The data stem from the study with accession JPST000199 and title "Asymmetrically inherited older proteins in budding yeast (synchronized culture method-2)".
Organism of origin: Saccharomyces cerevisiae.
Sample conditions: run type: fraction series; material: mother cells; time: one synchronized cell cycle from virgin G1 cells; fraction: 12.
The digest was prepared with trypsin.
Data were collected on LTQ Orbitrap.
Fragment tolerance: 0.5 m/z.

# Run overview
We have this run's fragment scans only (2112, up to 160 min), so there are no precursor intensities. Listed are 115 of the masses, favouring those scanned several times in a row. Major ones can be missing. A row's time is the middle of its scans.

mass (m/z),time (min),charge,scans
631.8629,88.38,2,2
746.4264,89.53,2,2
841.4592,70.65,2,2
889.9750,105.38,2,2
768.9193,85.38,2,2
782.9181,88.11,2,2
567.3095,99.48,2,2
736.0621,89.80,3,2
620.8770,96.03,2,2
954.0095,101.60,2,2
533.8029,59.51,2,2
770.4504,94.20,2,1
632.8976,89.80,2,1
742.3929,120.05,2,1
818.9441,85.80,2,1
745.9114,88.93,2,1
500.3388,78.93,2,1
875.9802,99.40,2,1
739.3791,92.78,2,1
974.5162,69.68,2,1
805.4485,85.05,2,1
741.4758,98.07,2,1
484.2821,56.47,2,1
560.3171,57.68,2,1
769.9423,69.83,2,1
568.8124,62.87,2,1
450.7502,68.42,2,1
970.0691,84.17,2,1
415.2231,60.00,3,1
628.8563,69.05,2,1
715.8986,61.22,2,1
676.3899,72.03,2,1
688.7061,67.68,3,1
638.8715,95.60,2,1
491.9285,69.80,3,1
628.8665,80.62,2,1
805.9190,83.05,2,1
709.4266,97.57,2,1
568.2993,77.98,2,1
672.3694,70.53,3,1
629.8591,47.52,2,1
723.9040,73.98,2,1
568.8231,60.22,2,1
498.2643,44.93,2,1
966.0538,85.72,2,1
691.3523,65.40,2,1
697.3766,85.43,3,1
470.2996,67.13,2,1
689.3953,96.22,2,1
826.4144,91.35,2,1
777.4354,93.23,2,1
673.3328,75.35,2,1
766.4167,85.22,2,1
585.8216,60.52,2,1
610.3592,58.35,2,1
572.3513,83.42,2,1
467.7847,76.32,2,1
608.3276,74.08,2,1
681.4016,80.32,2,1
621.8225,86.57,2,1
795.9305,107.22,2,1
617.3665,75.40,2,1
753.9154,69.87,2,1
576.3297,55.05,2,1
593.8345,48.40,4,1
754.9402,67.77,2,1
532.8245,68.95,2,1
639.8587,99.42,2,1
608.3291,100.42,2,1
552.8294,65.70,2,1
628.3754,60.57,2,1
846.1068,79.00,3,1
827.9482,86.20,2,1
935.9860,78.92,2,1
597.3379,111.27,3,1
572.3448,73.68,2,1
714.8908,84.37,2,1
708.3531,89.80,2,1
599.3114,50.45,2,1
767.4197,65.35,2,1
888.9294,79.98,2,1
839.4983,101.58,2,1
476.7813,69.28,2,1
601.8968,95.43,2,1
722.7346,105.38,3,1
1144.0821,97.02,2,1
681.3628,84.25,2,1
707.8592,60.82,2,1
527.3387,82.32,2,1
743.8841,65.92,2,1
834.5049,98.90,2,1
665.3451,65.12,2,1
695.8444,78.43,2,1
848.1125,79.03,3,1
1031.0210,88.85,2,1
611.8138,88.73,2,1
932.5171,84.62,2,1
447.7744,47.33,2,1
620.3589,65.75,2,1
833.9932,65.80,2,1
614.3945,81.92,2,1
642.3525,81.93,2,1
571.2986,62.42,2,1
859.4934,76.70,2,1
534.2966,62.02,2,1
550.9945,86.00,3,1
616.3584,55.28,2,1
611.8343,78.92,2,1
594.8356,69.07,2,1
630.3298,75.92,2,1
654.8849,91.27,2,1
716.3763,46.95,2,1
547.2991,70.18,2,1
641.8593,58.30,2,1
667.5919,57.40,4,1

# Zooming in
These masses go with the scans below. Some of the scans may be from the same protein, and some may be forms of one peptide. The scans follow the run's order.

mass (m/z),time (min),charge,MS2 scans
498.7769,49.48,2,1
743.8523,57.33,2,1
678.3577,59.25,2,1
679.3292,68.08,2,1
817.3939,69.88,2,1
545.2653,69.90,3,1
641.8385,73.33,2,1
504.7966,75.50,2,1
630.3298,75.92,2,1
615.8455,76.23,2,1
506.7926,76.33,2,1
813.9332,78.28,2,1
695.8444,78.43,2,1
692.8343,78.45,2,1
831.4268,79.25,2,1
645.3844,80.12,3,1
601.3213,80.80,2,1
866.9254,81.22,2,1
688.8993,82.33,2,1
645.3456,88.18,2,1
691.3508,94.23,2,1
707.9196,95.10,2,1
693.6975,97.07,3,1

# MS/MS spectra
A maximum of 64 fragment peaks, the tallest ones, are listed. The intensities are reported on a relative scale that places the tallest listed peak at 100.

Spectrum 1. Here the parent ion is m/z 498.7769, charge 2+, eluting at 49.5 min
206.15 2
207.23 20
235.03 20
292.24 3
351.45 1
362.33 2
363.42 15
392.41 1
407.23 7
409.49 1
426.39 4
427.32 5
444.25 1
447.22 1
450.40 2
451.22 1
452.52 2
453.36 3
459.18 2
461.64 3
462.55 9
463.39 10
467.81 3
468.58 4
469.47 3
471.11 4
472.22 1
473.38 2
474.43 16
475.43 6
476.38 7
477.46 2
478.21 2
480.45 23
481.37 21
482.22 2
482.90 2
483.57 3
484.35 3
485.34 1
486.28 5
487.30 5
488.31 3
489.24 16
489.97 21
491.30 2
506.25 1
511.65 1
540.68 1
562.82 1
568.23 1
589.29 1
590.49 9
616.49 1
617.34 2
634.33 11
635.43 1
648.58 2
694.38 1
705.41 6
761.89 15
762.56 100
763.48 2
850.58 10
Peptide call: AYGDVQPLK[Label:13C(6)]
Est. probability: 99%
Competing matches: none found
Protein: Adenosylhomocysteinase (SAH1, P39954)
Fragment annotation: 207.23 is a2, 235.03 is b2, 292.24 is b3, 363.42 is y3, 407.23 is b4, 463.39 is y8²⁺, 473.38 is y4-H2O, 474.43 is y4-NH3, 475.43 is y4-NH3 13C, 489.97 is precursor-H2O²⁺, 491.30 is y4, 590.49 is y5, 634.33 is b6, 635.43 is b6 13C, 705.41 is y6, 762.56 is y7, 763.48 is y7 13C

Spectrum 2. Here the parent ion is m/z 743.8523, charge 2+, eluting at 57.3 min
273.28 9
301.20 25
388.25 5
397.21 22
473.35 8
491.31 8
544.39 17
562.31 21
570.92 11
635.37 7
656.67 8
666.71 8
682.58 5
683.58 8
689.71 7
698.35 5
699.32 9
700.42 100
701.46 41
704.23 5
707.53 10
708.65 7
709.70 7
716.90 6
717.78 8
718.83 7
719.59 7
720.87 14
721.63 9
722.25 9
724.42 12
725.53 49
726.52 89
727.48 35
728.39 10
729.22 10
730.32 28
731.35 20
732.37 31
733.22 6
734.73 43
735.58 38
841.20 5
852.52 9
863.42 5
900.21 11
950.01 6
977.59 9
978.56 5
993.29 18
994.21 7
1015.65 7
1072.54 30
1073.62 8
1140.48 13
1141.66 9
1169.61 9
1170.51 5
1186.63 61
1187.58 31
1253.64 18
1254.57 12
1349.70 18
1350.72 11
Peptide call: HYNGYDINYISK
Est. probability: 99%
Competing matches: none found
Protein: SWI/SNF chromatin-remodeling complex subunit SWI1 (SWI1, P09547)
Fragment annotation: 273.28 is a2, 301.20 is b2, 397.21 is b3-H2O, 570.92 is b9²⁺, 635.37 is b5, 732.37 is b6-H2O, 734.73 is precursor-H2O²⁺, 852.52 is y7, 863.42 is b7, 977.59 is b8, 978.56 is b8 13C, 1015.65 is y8, 1072.54 is y9, 1073.62 is y9 13C, 1140.48 is b9, 1141.66 is b9 13C, 1169.61 is y10-NH3, 1170.51 is y10-NH3 13C, 1186.63 is y10, 1187.58 is y10 13C, 1253.64 is b10, 1254.57 is b10 13C, 1349.70 is y11, 1350.72 is y11 13C

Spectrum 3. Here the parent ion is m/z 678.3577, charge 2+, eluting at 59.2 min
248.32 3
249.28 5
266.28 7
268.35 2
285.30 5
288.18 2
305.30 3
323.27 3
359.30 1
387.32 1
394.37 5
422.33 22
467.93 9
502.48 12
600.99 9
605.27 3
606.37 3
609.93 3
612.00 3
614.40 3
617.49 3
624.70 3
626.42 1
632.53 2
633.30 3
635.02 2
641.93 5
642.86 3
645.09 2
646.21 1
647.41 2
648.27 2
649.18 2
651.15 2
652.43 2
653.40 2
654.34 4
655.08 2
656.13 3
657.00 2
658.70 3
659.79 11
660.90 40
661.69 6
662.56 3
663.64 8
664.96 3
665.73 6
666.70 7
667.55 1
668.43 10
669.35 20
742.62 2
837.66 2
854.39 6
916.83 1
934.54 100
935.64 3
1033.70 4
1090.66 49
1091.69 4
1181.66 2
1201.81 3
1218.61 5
Peptide call: HQGVPGYDTIIR
Est. probability: 99%
Competing matches: none found
Protein: Protein SKG3 (SKG3, Q06315)
Fragment annotation: 248.32 is b2-H2O, 249.28 is b2-NH3, 266.28 is b2, 288.18 is y2, 305.30 is b3-H2O, 323.27 is b3, 394.37 is a4, 422.33 is b4, 467.93 is y8²⁺, 502.48 is y4, 600.99 is y11-H2O²⁺, 609.93 is y11²⁺, 617.49 is y5, 669.35 is precursor-H2O²⁺, 854.39 is b8, 934.54 is y8, 935.64 is y8 13C, 1033.70 is y9, 1090.66 is y10, 1091.69 is y10 13C, 1181.66 is b11, 1201.81 is y11-NH3, 1218.61 is y11

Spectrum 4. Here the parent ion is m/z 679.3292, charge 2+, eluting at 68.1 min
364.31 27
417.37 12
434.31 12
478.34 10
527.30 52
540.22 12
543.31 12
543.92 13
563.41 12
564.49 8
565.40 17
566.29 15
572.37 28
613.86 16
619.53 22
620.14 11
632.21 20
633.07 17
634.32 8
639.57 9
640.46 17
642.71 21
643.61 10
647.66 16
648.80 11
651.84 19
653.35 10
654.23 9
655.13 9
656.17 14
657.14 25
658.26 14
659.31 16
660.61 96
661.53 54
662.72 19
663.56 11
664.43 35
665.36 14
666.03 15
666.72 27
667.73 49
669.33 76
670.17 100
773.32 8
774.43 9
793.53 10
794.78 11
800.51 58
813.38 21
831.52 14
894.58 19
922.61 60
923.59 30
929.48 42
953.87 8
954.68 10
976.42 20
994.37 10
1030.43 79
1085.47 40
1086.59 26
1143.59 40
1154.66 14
Peptide call: ITITEC[Carbamidomethyl]IYC[Carbamidomethyl]GK
Est. probability: 99%
Competing matches: none found
Protein: Cytoplasmic 60S subunit biogenesis factor REH1 (REH1, Q06709)
Fragment annotation: 364.31 is y3, 527.30 is y4, 572.37 is y9²⁺, 640.46 is y5, 670.17 is precursor-H2O²⁺, 800.51 is y6, 831.52 is b7, 929.48 is y7, 1030.43 is y8, 1143.59 is y9, 1154.66 is b9

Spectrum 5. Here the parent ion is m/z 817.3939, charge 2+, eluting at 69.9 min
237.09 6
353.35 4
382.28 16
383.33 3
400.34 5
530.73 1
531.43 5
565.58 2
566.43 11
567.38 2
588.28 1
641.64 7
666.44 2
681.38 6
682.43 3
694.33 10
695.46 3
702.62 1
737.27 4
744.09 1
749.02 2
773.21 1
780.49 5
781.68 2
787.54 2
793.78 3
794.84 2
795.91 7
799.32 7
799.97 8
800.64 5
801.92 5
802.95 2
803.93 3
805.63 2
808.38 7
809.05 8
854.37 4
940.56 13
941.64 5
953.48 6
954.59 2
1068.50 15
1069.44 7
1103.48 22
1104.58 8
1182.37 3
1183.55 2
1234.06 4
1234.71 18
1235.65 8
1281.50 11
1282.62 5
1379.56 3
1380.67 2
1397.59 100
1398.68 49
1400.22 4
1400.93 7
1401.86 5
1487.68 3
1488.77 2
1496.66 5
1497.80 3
Peptide call: HVYMYC[Carbamidomethyl]VDNVLSK[Label:13C(6)]
Est. probability: 99%
Competing matches: none found
Protein: UDP-N-acetylglucosamine pyrophosphorylase (QRI1, P43123)
Fragment annotation: 237.09 is b2, 353.35 is y3, 382.28 is b3-H2O, 383.33 is b3-H2O 13C, 400.34 is b3, 566.43 is y5, 567.38 is y5 13C, 666.44 is a5, 681.38 is y6, 682.43 is y6 13C, 694.33 is b5, 695.46 is b5 13C, 780.49 is y7, 781.68 is y7 13C, 808.38 is precursor-H2O²⁺, 854.37 is b6, 940.56 is y8, 941.64 is y8 13C, 953.48 is b7, 954.59 is b7 13C, 1068.50 is b8, 1069.44 is b8 13C, 1103.48 is y9, 1104.58 is y9 13C, 1182.37 is b9, 1183.55 is b9 13C, 1234.71 is y10, 1235.65 is y10 13C, 1281.50 is b10, 1282.62 is b10 13C, 1397.59 is y11, 1398.68 is y11 13C, 1496.66 is y12, 1497.80 is y12 13C

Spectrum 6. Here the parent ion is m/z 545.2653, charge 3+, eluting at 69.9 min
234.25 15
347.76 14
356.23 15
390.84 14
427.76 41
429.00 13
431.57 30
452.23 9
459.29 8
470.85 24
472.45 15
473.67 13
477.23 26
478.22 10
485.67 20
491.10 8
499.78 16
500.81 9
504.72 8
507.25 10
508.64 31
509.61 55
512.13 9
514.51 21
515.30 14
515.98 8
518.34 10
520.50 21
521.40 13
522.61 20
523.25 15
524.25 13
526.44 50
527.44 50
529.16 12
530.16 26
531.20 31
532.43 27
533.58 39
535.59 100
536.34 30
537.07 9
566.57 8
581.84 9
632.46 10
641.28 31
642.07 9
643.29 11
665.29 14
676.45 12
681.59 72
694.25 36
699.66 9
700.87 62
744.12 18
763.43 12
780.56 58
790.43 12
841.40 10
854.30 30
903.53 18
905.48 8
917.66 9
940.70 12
The same neutral mass as scan 5, at another charge and at about the same time. Recurring here: scan 5's b5, b6 and y7.
Peptide call: HVYMYC[Carbamidomethyl]VDNVLSK[Label:13C(6)]
Est. probability: 99%
Competing matches: none found
Protein: UDP-N-acetylglucosamine pyrophosphorylase (QRI1, P43123)
Fragment annotation: 347.76 is b5²⁺, 390.84 is y7²⁺, 427.76 is b6²⁺, 452.23 is y4, 470.85 is y8²⁺, 477.23 is b7²⁺, 531.20 is b4, 641.28 is b10²⁺, 694.25 is b5, 763.43 is y7-NH3, 780.56 is y7, 854.30 is b6

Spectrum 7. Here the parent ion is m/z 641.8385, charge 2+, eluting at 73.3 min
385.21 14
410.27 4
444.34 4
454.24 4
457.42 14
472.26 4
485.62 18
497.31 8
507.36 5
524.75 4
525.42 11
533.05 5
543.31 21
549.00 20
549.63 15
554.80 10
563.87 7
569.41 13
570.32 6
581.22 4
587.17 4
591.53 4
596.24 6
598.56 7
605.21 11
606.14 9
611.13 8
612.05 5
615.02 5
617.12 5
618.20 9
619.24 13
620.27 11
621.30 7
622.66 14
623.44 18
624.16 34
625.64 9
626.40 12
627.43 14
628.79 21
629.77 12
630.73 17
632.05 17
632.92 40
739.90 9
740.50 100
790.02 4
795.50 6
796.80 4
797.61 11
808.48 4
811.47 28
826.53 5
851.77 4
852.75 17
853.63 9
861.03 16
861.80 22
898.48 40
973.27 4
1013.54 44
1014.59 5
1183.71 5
Peptide call: VGIDSAPSVFYK
Est. probability: 99%
Competing matches: none found
Protein: Enolase-related protein 1 (ERR1, P0CX10) (or a close relative)
Fragment annotation: 385.21 is b4, 444.34 is a5, 454.24 is b5-H2O, 457.42 is y3, 472.26 is b5, 507.36 is y9²⁺, 543.31 is b6, 563.87 is y10²⁺, 626.40 is y5-NH3, 632.92 is precursor-H2O²⁺, 740.50 is y6, 808.48 is b9-H2O, 811.47 is y7, 826.53 is b9, 898.48 is y8, 1013.54 is y9, 1014.59 is y9 13C, 1183.71 is y11

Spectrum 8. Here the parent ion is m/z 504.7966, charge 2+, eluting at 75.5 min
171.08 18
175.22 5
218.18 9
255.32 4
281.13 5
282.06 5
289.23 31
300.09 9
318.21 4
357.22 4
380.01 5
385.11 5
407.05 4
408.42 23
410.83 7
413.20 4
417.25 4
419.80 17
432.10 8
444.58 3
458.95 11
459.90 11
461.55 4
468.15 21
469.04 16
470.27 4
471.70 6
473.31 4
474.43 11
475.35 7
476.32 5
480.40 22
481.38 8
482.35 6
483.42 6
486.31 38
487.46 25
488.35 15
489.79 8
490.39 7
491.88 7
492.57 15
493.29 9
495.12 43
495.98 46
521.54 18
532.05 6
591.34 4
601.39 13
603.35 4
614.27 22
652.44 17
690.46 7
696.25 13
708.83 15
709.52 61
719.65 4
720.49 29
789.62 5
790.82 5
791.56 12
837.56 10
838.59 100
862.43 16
Peptide call: GIEGMILAAK[Label:13C(6)]
Est. probability: 99%
Competing matches: none found
Protein: CTP synthase 2 (URA8, P38627)
Fragment annotation: 171.08 is b2, 300.09 is b3, 357.22 is b4, 408.42 is y4, 419.80 is y8²⁺, 488.35 is b5, 495.98 is precursor-H2O²⁺, 521.54 is y5, 601.39 is b6, 652.44 is y6, 709.52 is y7, 838.59 is y8

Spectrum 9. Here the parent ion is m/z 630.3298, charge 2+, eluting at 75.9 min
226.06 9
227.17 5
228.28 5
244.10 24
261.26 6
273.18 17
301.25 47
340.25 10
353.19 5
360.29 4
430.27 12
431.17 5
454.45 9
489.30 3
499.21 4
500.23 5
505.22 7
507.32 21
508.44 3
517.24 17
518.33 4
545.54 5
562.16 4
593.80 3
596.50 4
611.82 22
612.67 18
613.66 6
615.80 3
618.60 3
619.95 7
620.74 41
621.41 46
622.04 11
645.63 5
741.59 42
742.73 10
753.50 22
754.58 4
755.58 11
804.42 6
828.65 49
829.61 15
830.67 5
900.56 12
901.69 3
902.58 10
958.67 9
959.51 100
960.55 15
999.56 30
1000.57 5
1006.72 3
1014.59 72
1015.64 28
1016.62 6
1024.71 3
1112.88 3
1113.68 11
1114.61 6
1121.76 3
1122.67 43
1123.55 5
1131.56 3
Peptide call: HYGFLEFVNK[Label:13C(6)]
Est. probability: 95%
Competing matches: none found
Protein: Ribosome biogenesis protein 15 (NOP15, P53927)
Fragment annotation: 273.18 is a2, 301.25 is b2, 340.25 is b3-H2O, 505.22 is b4, 621.41 is precursor-H2O²⁺, 755.58 is y6, 902.58 is y7, 959.51 is y8, 960.55 is y8 13C, 1122.67 is y9, 1123.55 is y9 13C

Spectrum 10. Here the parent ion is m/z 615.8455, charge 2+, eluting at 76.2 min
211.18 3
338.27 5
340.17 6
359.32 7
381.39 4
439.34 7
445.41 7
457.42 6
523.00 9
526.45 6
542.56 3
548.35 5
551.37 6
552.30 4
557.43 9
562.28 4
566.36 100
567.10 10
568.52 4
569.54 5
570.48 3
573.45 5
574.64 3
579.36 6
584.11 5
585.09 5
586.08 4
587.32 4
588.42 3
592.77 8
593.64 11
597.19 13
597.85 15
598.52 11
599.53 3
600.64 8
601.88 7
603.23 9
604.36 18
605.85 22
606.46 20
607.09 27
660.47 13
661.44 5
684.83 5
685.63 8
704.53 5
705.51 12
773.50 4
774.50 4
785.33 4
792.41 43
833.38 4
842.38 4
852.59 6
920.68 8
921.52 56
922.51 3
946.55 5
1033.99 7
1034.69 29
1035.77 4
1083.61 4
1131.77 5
Peptide call: VPIESTFLYR[Label:13C(6)]
Est. probability: 99%
Competing matches: none found
Protein: Inositol phosphosphingolipids phospholipase C (ISC1, P40015)
Fragment annotation: 457.42 is y3, 526.45 is b5, 557.43 is y9-H2O²⁺, 566.36 is y9²⁺, 604.36 is y4, 607.09 is precursor-H2O²⁺, 705.51 is y5, 792.41 is y6, 921.52 is y7, 922.51 is y7 13C, 1034.69 is y8, 1035.77 is y8 13C, 1131.77 is y9

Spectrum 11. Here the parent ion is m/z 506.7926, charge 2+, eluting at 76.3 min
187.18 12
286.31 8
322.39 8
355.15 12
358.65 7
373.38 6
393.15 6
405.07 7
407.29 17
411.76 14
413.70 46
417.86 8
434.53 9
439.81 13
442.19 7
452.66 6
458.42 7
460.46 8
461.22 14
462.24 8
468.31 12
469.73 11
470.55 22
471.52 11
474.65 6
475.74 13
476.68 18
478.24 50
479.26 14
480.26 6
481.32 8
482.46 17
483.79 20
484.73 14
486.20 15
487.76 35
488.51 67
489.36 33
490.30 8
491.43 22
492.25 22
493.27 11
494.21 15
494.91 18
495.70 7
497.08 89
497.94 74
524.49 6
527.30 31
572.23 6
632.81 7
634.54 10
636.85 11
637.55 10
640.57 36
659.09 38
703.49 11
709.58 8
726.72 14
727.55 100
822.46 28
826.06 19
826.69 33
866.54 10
Peptide call: ADVSINFLK[Label:13C(6)]
Est. probability: 99%
Competing matches: none found
Protein: ARF guanine-nucleotide exchange factor 2 (GEA2, P39993)
Fragment annotation: 187.18 is b2, 286.31 is b3, 373.38 is b4, 413.70 is y7²⁺ or y3, 458.42 is a5, 468.31 is b5-H2O, 486.20 is b5, 527.30 is y4, 640.57 is y5, 727.55 is y6, 826.69 is y7

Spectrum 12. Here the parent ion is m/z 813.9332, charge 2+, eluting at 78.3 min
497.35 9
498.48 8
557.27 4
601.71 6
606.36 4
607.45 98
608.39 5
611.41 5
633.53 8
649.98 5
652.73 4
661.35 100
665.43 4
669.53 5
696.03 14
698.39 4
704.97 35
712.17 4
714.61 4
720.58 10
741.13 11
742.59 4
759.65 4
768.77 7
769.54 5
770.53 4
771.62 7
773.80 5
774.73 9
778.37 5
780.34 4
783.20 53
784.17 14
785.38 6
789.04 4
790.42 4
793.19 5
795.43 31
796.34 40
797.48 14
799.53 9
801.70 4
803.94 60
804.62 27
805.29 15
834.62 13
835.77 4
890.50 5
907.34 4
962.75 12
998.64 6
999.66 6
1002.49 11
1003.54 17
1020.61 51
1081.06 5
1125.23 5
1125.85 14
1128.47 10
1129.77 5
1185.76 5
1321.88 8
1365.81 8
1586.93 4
Peptide call: AFSPVYQNIPLESR[Label:13C(6)]
Est. probability: 99%
Competing matches: none found
Protein: Topoisomerase I damage affected protein 11 (TDA11, P38854)
Fragment annotation: 607.45 is y5, 608.39 is y5 13C, 661.35 is y11²⁺, 665.43 is b6, 696.03 is y12-H2O²⁺, 704.97 is y12²⁺, 720.58 is y6, 805.29 is precursor-H2O²⁺, 834.62 is y7, 835.77 is y7 13C, 890.50 is b8-NH3, 962.75 is y8, 1002.49 is b9-H2O, 1003.54 is b9-NH3, 1020.61 is b9, 1125.85 is y9, 1321.88 is y11

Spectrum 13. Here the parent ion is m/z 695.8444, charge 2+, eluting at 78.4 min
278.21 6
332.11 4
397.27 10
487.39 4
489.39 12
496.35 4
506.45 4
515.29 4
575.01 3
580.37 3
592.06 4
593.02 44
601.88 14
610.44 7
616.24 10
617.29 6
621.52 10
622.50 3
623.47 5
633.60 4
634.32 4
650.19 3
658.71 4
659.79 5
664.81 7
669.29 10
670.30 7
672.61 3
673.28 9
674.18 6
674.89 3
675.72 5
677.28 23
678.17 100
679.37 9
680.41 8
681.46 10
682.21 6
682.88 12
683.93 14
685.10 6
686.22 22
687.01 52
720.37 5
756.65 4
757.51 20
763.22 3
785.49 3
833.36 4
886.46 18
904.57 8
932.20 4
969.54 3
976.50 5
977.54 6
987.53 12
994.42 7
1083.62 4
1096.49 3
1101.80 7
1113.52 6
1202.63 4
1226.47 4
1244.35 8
Peptide call: GMTNTEFNVLMK[Label:13C(6)]
Est. probability: 99%
Competing matches: none found
Protein: Palmitoyltransferase AKR1 (AKR1, P39010)
Fragment annotation: 397.27 is y3, 496.35 is y4, 593.02 is y10-H2O²⁺, 601.88 is y10²⁺, 610.44 is y5, 616.24 is b6-H2O, 634.32 is b6, 687.01 is precursor-H2O²⁺, 757.51 is y6, 886.46 is y7, 969.54 is y8-H2O, 976.50 is b9-H2O, 987.53 is y8, 994.42 is b9, 1083.62 is y9-H2O, 1202.63 is y10

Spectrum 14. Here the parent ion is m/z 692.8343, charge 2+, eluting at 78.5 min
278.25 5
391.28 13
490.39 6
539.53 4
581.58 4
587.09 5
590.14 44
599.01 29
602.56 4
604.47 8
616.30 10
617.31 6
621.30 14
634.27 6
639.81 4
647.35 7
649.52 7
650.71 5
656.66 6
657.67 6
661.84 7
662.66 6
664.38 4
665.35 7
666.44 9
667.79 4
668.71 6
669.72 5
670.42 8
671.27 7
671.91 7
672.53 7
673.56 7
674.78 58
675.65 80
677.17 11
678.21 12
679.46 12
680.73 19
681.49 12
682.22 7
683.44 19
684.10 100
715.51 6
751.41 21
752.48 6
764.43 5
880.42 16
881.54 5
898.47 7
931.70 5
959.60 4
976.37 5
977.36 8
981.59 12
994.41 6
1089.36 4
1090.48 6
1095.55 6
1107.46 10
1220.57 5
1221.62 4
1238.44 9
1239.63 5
Against scan 13, the neutral mass is about 6.02 Da lighter. Recurring here: that scan's b6 and b9. Shifted by that mass: scan 13's y3 to 391.28, y4 to 490.39, y5 to 604.47, y6 to 751.41, y7 to 880.42.
Peptide call: GMTNTEFNVLMK
Est. probability: 99%
Competing matches: none found
Protein: Palmitoyltransferase AKR1 (AKR1, P39010)
Fragment annotation: 278.25 is y2, 391.28 is y3, 490.39 is y4, 590.14 is y10-H2O²⁺, 599.01 is y10²⁺, 604.47 is y5, 616.30 is b6-H2O, 634.27 is b6, 664.38 is y11²⁺, 684.10 is precursor-H2O²⁺, 751.41 is y6, 752.48 is y6 13C, 764.43 is b7-NH3, 880.42 is y7, 881.54 is y7 13C, 976.37 is b9-H2O, 977.36 is b9-NH3, 981.59 is y8, 994.41 is b9, 1089.36 is b10-H2O, 1090.48 is b10-NH3, 1095.55 is y9, 1107.46 is b10, 1220.57 is b11-H2O, 1238.44 is b11, 1239.63 is b11 13C

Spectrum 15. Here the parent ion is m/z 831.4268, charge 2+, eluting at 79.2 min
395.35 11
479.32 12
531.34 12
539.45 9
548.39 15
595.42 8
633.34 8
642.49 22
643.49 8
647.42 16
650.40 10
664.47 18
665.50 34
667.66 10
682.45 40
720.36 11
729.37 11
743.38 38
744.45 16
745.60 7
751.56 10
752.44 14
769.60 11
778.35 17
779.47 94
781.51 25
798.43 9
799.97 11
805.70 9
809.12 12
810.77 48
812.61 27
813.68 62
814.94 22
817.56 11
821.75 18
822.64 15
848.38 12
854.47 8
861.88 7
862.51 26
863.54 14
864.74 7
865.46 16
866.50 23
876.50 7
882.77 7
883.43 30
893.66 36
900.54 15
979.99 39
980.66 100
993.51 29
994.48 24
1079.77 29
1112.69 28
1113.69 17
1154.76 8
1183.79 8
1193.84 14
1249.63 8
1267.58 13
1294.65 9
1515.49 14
Peptide call: GFYTNVSNPSSILEK[Label:13C(6)]
Est. probability: 99%
Competing matches: none found
Protein: Protein DOP1 (DOP1, Q03921)
Fragment annotation: 395.35 is y3, 595.42 is y5, 664.47 is b6-H2O or y6-H2O, 665.50 is b6-NH3 or y6-NH3, 682.45 is b6 or y6, 751.56 is b7-H2O, 752.44 is b7-NH3, 769.60 is b7, 779.47 is y7, 865.46 is b8-H2O, 866.50 is b8-NH3, 876.50 is y8-NH3, 883.43 is b8, 893.66 is y8, 980.66 is y9, 1079.77 is y10, 1154.76 is b11, 1193.84 is y11, 1249.63 is b12-H2O, 1267.58 is b12, 1294.65 is y12

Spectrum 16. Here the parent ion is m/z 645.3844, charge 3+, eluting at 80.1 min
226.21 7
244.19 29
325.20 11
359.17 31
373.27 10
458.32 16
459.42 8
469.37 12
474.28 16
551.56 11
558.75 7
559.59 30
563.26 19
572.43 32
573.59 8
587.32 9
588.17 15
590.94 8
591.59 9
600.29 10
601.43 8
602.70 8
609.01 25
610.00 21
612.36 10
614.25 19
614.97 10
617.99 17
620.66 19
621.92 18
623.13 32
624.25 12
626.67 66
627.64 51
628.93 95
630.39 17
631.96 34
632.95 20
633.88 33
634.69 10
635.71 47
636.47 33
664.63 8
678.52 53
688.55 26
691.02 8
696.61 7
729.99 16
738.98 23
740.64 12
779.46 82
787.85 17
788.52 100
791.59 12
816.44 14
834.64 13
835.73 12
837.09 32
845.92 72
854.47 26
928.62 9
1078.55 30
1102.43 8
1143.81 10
Peptide call: none found

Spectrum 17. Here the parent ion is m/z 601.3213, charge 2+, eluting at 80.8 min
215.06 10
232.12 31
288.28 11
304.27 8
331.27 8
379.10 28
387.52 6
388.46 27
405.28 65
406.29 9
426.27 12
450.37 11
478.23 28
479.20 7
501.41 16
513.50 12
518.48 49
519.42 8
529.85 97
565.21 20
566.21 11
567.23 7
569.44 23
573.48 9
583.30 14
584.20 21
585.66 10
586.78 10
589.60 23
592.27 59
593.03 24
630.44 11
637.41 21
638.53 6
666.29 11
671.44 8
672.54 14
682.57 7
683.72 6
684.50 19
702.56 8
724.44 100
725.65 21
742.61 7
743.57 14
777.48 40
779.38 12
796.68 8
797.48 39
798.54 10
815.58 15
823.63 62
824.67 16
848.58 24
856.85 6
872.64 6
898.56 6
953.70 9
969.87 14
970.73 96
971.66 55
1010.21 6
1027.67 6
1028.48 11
Peptide call: AC[Carbamidomethyl]FVSLITER[Label:13C(6)]
Est. probability: 98%
Competing matches: none found
Protein: Mannosyltransferase KTR6 (KTR6, P54070)
Fragment annotation: 232.12 is b2, 379.10 is b3, 478.23 is b4, 479.20 is b4 13C, 565.21 is b5, 592.27 is precursor-H2O²⁺, 637.41 is y5, 638.53 is y5 13C, 724.44 is y6, 823.63 is y7, 824.67 is y7 13C, 970.73 is y8, 971.66 is y8 13C

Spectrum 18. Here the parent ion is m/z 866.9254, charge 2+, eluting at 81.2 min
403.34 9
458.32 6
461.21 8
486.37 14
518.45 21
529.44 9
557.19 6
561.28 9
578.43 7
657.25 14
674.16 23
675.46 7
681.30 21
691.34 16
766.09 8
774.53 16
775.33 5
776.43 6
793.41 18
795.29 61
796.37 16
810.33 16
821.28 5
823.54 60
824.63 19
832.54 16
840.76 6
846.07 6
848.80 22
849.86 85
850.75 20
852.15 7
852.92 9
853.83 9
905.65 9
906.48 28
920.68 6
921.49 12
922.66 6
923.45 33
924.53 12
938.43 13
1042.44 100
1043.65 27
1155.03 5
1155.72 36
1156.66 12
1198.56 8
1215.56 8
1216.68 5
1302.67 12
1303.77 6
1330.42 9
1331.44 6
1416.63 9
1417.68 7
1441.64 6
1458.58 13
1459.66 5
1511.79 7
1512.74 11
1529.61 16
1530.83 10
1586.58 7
Peptide call: GQMNFILQNYDQAGK[Label:13C(6)]
Est. probability: 60%
Competing matches: none found
Protein: Mitochondrial import receptor subunit TOM70 (TOM70, P07213), if the peptide is right
Fragment annotation: 561.28 is b5-NH3, 674.16 is b6-NH3, 691.34 is b6, 774.53 is y13²⁺, 776.43 is a7, 1042.44 is y9, 1155.72 is y10, 1156.66 is y10 13C, 1302.67 is y11, 1303.77 is y11 13C, 1416.63 is y12, 1417.68 is y12 13C

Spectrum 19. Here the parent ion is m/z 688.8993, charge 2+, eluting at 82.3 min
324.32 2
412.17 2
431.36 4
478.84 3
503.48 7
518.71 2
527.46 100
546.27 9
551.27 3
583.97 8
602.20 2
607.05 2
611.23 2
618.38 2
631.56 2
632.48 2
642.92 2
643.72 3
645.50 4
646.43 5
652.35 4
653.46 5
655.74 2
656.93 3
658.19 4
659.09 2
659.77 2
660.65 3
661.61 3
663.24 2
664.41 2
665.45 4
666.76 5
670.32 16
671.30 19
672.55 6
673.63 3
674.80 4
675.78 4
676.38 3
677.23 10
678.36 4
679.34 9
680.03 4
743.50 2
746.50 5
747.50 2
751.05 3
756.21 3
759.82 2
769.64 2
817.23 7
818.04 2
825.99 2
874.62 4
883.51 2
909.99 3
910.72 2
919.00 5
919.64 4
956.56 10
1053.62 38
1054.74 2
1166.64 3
Peptide call: LPIPPLQDTLNR
Est. probability: 99%
Competing matches: none found
Protein: Putative mitochondrial carnitine O-acetyltransferase (YAT1, P80235)
Fragment annotation: 324.32 is b3, 478.84 is y8²⁺, 503.48 is y4, 527.46 is y9²⁺, 583.97 is y10²⁺, 618.38 is y5, 631.56 is b6, 680.03 is precursor-H2O²⁺, 746.50 is y6, 747.50 is y6 13C, 874.62 is b8, 956.56 is y8, 1053.62 is y9, 1054.74 is y9 13C

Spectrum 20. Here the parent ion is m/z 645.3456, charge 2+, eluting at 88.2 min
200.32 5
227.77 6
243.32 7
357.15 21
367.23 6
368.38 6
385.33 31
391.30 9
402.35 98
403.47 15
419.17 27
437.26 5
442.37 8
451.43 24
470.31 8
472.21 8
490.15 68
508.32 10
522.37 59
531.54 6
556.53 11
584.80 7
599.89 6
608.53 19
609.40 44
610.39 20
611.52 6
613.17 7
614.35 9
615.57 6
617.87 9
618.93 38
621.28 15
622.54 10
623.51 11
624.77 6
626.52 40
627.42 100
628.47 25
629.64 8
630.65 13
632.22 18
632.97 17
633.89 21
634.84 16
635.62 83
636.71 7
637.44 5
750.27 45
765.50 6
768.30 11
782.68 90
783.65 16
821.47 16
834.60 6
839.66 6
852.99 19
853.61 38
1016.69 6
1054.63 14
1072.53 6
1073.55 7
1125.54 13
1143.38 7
Peptide call: ESGYAFIANLAK[Label:13C(6)]
Est. probability: 99%
Competing matches: none found
Protein: Importin subunit beta-4 (KAP123, P40069)
Fragment annotation: 419.17 is b4-H2O, 437.26 is b4, 451.43 is y4, 490.15 is b5-H2O, 508.32 is b5, 522.37 is y5, 635.62 is y6, 636.71 is y6 13C, 637.44 is b6-H2O, 765.50 is y7-NH3, 768.30 is b7, 782.68 is y7, 783.65 is y7 13C, 821.47 is b8-H2O, 839.66 is b8, 853.61 is y8, 1016.69 is y9, 1073.55 is y10

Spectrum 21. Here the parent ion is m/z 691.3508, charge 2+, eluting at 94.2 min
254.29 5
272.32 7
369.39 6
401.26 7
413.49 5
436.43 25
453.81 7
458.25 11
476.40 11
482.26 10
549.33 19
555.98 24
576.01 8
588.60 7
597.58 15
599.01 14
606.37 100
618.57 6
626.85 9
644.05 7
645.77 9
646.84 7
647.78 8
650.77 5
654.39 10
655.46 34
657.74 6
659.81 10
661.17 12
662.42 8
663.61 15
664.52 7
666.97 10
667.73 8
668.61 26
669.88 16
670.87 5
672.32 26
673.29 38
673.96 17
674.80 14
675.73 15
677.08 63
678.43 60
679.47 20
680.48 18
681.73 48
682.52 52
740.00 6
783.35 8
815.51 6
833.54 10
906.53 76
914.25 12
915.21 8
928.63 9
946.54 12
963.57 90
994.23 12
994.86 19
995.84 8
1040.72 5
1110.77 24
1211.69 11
Peptide call: AVTFGPEMIFNR
Est. probability: 99%
Competing matches: none found
Protein: U2 snRNP component HSH155 (HSH155, P49955)
Fragment annotation: 254.29 is b3-H2O, 401.26 is b4-H2O, 436.43 is y3, 453.81 is y7²⁺, 458.25 is b5-H2O, 476.40 is b5, 482.26 is y8²⁺, 549.33 is y4, 555.98 is y9²⁺, 597.58 is y10-H2O²⁺, 606.37 is y10²⁺, 662.42 is y5-H2O, 682.52 is precursor-H2O²⁺, 815.51 is b8-H2O, 833.54 is b8, 906.53 is y7, 928.63 is b9-H2O, 946.54 is b9, 963.57 is y8, 1110.77 is y9, 1211.69 is y10

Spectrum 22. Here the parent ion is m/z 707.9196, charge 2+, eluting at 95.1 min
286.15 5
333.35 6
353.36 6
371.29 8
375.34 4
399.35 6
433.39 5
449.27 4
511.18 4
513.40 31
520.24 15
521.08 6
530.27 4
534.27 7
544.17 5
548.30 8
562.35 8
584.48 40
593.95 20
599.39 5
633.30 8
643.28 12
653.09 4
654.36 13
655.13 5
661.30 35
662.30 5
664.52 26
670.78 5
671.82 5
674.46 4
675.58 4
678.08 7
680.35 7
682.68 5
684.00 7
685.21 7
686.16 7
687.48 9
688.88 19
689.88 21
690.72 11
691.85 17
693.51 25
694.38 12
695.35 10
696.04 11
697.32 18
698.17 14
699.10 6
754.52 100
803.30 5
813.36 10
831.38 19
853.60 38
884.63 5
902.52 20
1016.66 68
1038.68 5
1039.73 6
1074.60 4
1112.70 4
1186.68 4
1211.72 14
Peptide call: LDGIYVGIAPLVGK
Est. probability: 99%
Competing matches: none found
Protein: Mitochondrial import receptor subunit TOM70 (TOM70, P07213)
Fragment annotation: 286.15 is b3, 371.29 is a4, 513.40 is y5, 534.27 is a5, 562.35 is b5, 584.48 is y6, 593.95 is y12²⁺, 633.30 is a6, 643.28 is b6-H2O, 661.30 is b6, 662.30 is b6 13C, 754.52 is y8, 831.38 is b8, 853.60 is y9, 884.63 is b9-H2O, 902.52 is b9, 1016.66 is y10, 1186.68 is y12, 1211.72 is b12

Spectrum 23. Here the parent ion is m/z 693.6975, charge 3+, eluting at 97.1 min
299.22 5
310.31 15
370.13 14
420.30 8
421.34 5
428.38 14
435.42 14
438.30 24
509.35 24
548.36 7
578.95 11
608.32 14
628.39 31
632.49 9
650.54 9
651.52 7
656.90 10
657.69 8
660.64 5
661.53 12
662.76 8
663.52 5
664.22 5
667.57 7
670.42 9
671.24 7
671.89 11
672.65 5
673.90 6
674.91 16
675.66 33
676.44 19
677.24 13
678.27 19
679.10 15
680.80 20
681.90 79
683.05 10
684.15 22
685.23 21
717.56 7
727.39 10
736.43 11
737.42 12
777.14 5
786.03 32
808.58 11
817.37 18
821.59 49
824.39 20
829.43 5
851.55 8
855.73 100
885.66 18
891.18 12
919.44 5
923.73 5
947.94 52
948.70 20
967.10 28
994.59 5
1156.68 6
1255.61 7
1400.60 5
Peptide call: AINAPPSTVYAAVSEVAQYK
Est. probability: 99%
Competing matches: none found
Protein: Coenzyme Q-binding protein COQ10, mitochondrial (COQ10, Q08058)
Fragment annotation: 299.22 is b3, 310.31 is y2, 370.13 is b4, 420.30 is y3-H2O, 438.30 is y3, 509.35 is y4, 578.95 is b12²⁺, 608.32 is y5, 628.39 is b13²⁺, 671.89 is b14²⁺, 727.39 is b15-H2O²⁺, 736.43 is b15²⁺, 737.42 is y6, 777.14 is b16-H2O²⁺, 786.03 is b16²⁺, 821.59 is b17²⁺, 824.39 is y7, 851.55 is b9, 855.73 is y16²⁺, 885.66 is b18²⁺, 891.18 is y17²⁺, 947.94 is y18²⁺, 967.10 is b19²⁺, 994.59 is y9, 1156.68 is b12, 1255.61 is b13

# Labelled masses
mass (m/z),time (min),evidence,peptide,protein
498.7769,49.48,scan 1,AYGDVQPLK[Label:13C(6)],SAH1
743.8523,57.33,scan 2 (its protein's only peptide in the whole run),HYNGYDINYISK,SWI1 (rests on one peptide)
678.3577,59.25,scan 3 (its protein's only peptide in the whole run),HQGVPGYDTIIR,SKG3 (rests on one peptide)
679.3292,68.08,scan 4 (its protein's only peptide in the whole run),ITITEC[Carbamidomethyl]IYC[Carbamidomethyl]GK,REH1 (rests on one peptide)
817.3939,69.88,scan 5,HVYMYC[Carbamidomethyl]VDNVLSK[Label:13C(6)],QRI1
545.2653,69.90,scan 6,HVYMYC[Carbamidomethyl]VDNVLSK[Label:13C(6)],QRI1
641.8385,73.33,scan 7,VGIDSAPSVFYK,ERR1 (or a close relative)
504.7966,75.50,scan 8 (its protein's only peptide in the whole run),GIEGMILAAK[Label:13C(6)],URA8 (rests on one peptide)
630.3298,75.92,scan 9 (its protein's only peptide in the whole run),HYGFLEFVNK[Label:13C(6)],NOP15 (rests on one peptide)
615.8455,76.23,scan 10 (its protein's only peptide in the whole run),VPIESTFLYR[Label:13C(6)],ISC1 (rests on one peptide)
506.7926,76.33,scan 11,ADVSINFLK[Label:13C(6)],GEA2
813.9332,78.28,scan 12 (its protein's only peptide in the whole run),AFSPVYQNIPLESR[Label:13C(6)],TDA11 (rests on one peptide)
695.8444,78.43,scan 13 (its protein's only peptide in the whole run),GMTNTEFNVLMK[Label:13C(6)],AKR1 (rests on one peptide)
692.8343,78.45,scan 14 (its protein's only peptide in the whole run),GMTNTEFNVLMK,AKR1 (rests on one peptide)
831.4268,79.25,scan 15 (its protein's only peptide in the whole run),GFYTNVSNPSSILEK[Label:13C(6)],DOP1 (rests on one peptide)
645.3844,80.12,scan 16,unknown,-
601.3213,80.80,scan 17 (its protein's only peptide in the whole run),AC[Carbamidomethyl]FVSLITER[Label:13C(6)],KTR6 (rests on one peptide)
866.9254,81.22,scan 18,GQMNFILQNYDQAGK[Label:13C(6)] (uncertain),"TOM70, if the peptide is right"
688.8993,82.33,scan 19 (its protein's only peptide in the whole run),LPIPPLQDTLNR,YAT1 (rests on one peptide)
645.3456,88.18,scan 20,ESGYAFIANLAK[Label:13C(6)],KAP123
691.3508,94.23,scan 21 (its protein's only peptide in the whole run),AVTFGPEMIFNR,HSH155 (rests on one peptide)
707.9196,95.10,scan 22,LDGIYVGIAPLVGK,TOM70
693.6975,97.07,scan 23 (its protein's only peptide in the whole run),AINAPPSTVYAAVSEVAQYK,COQ10 (rests on one peptide)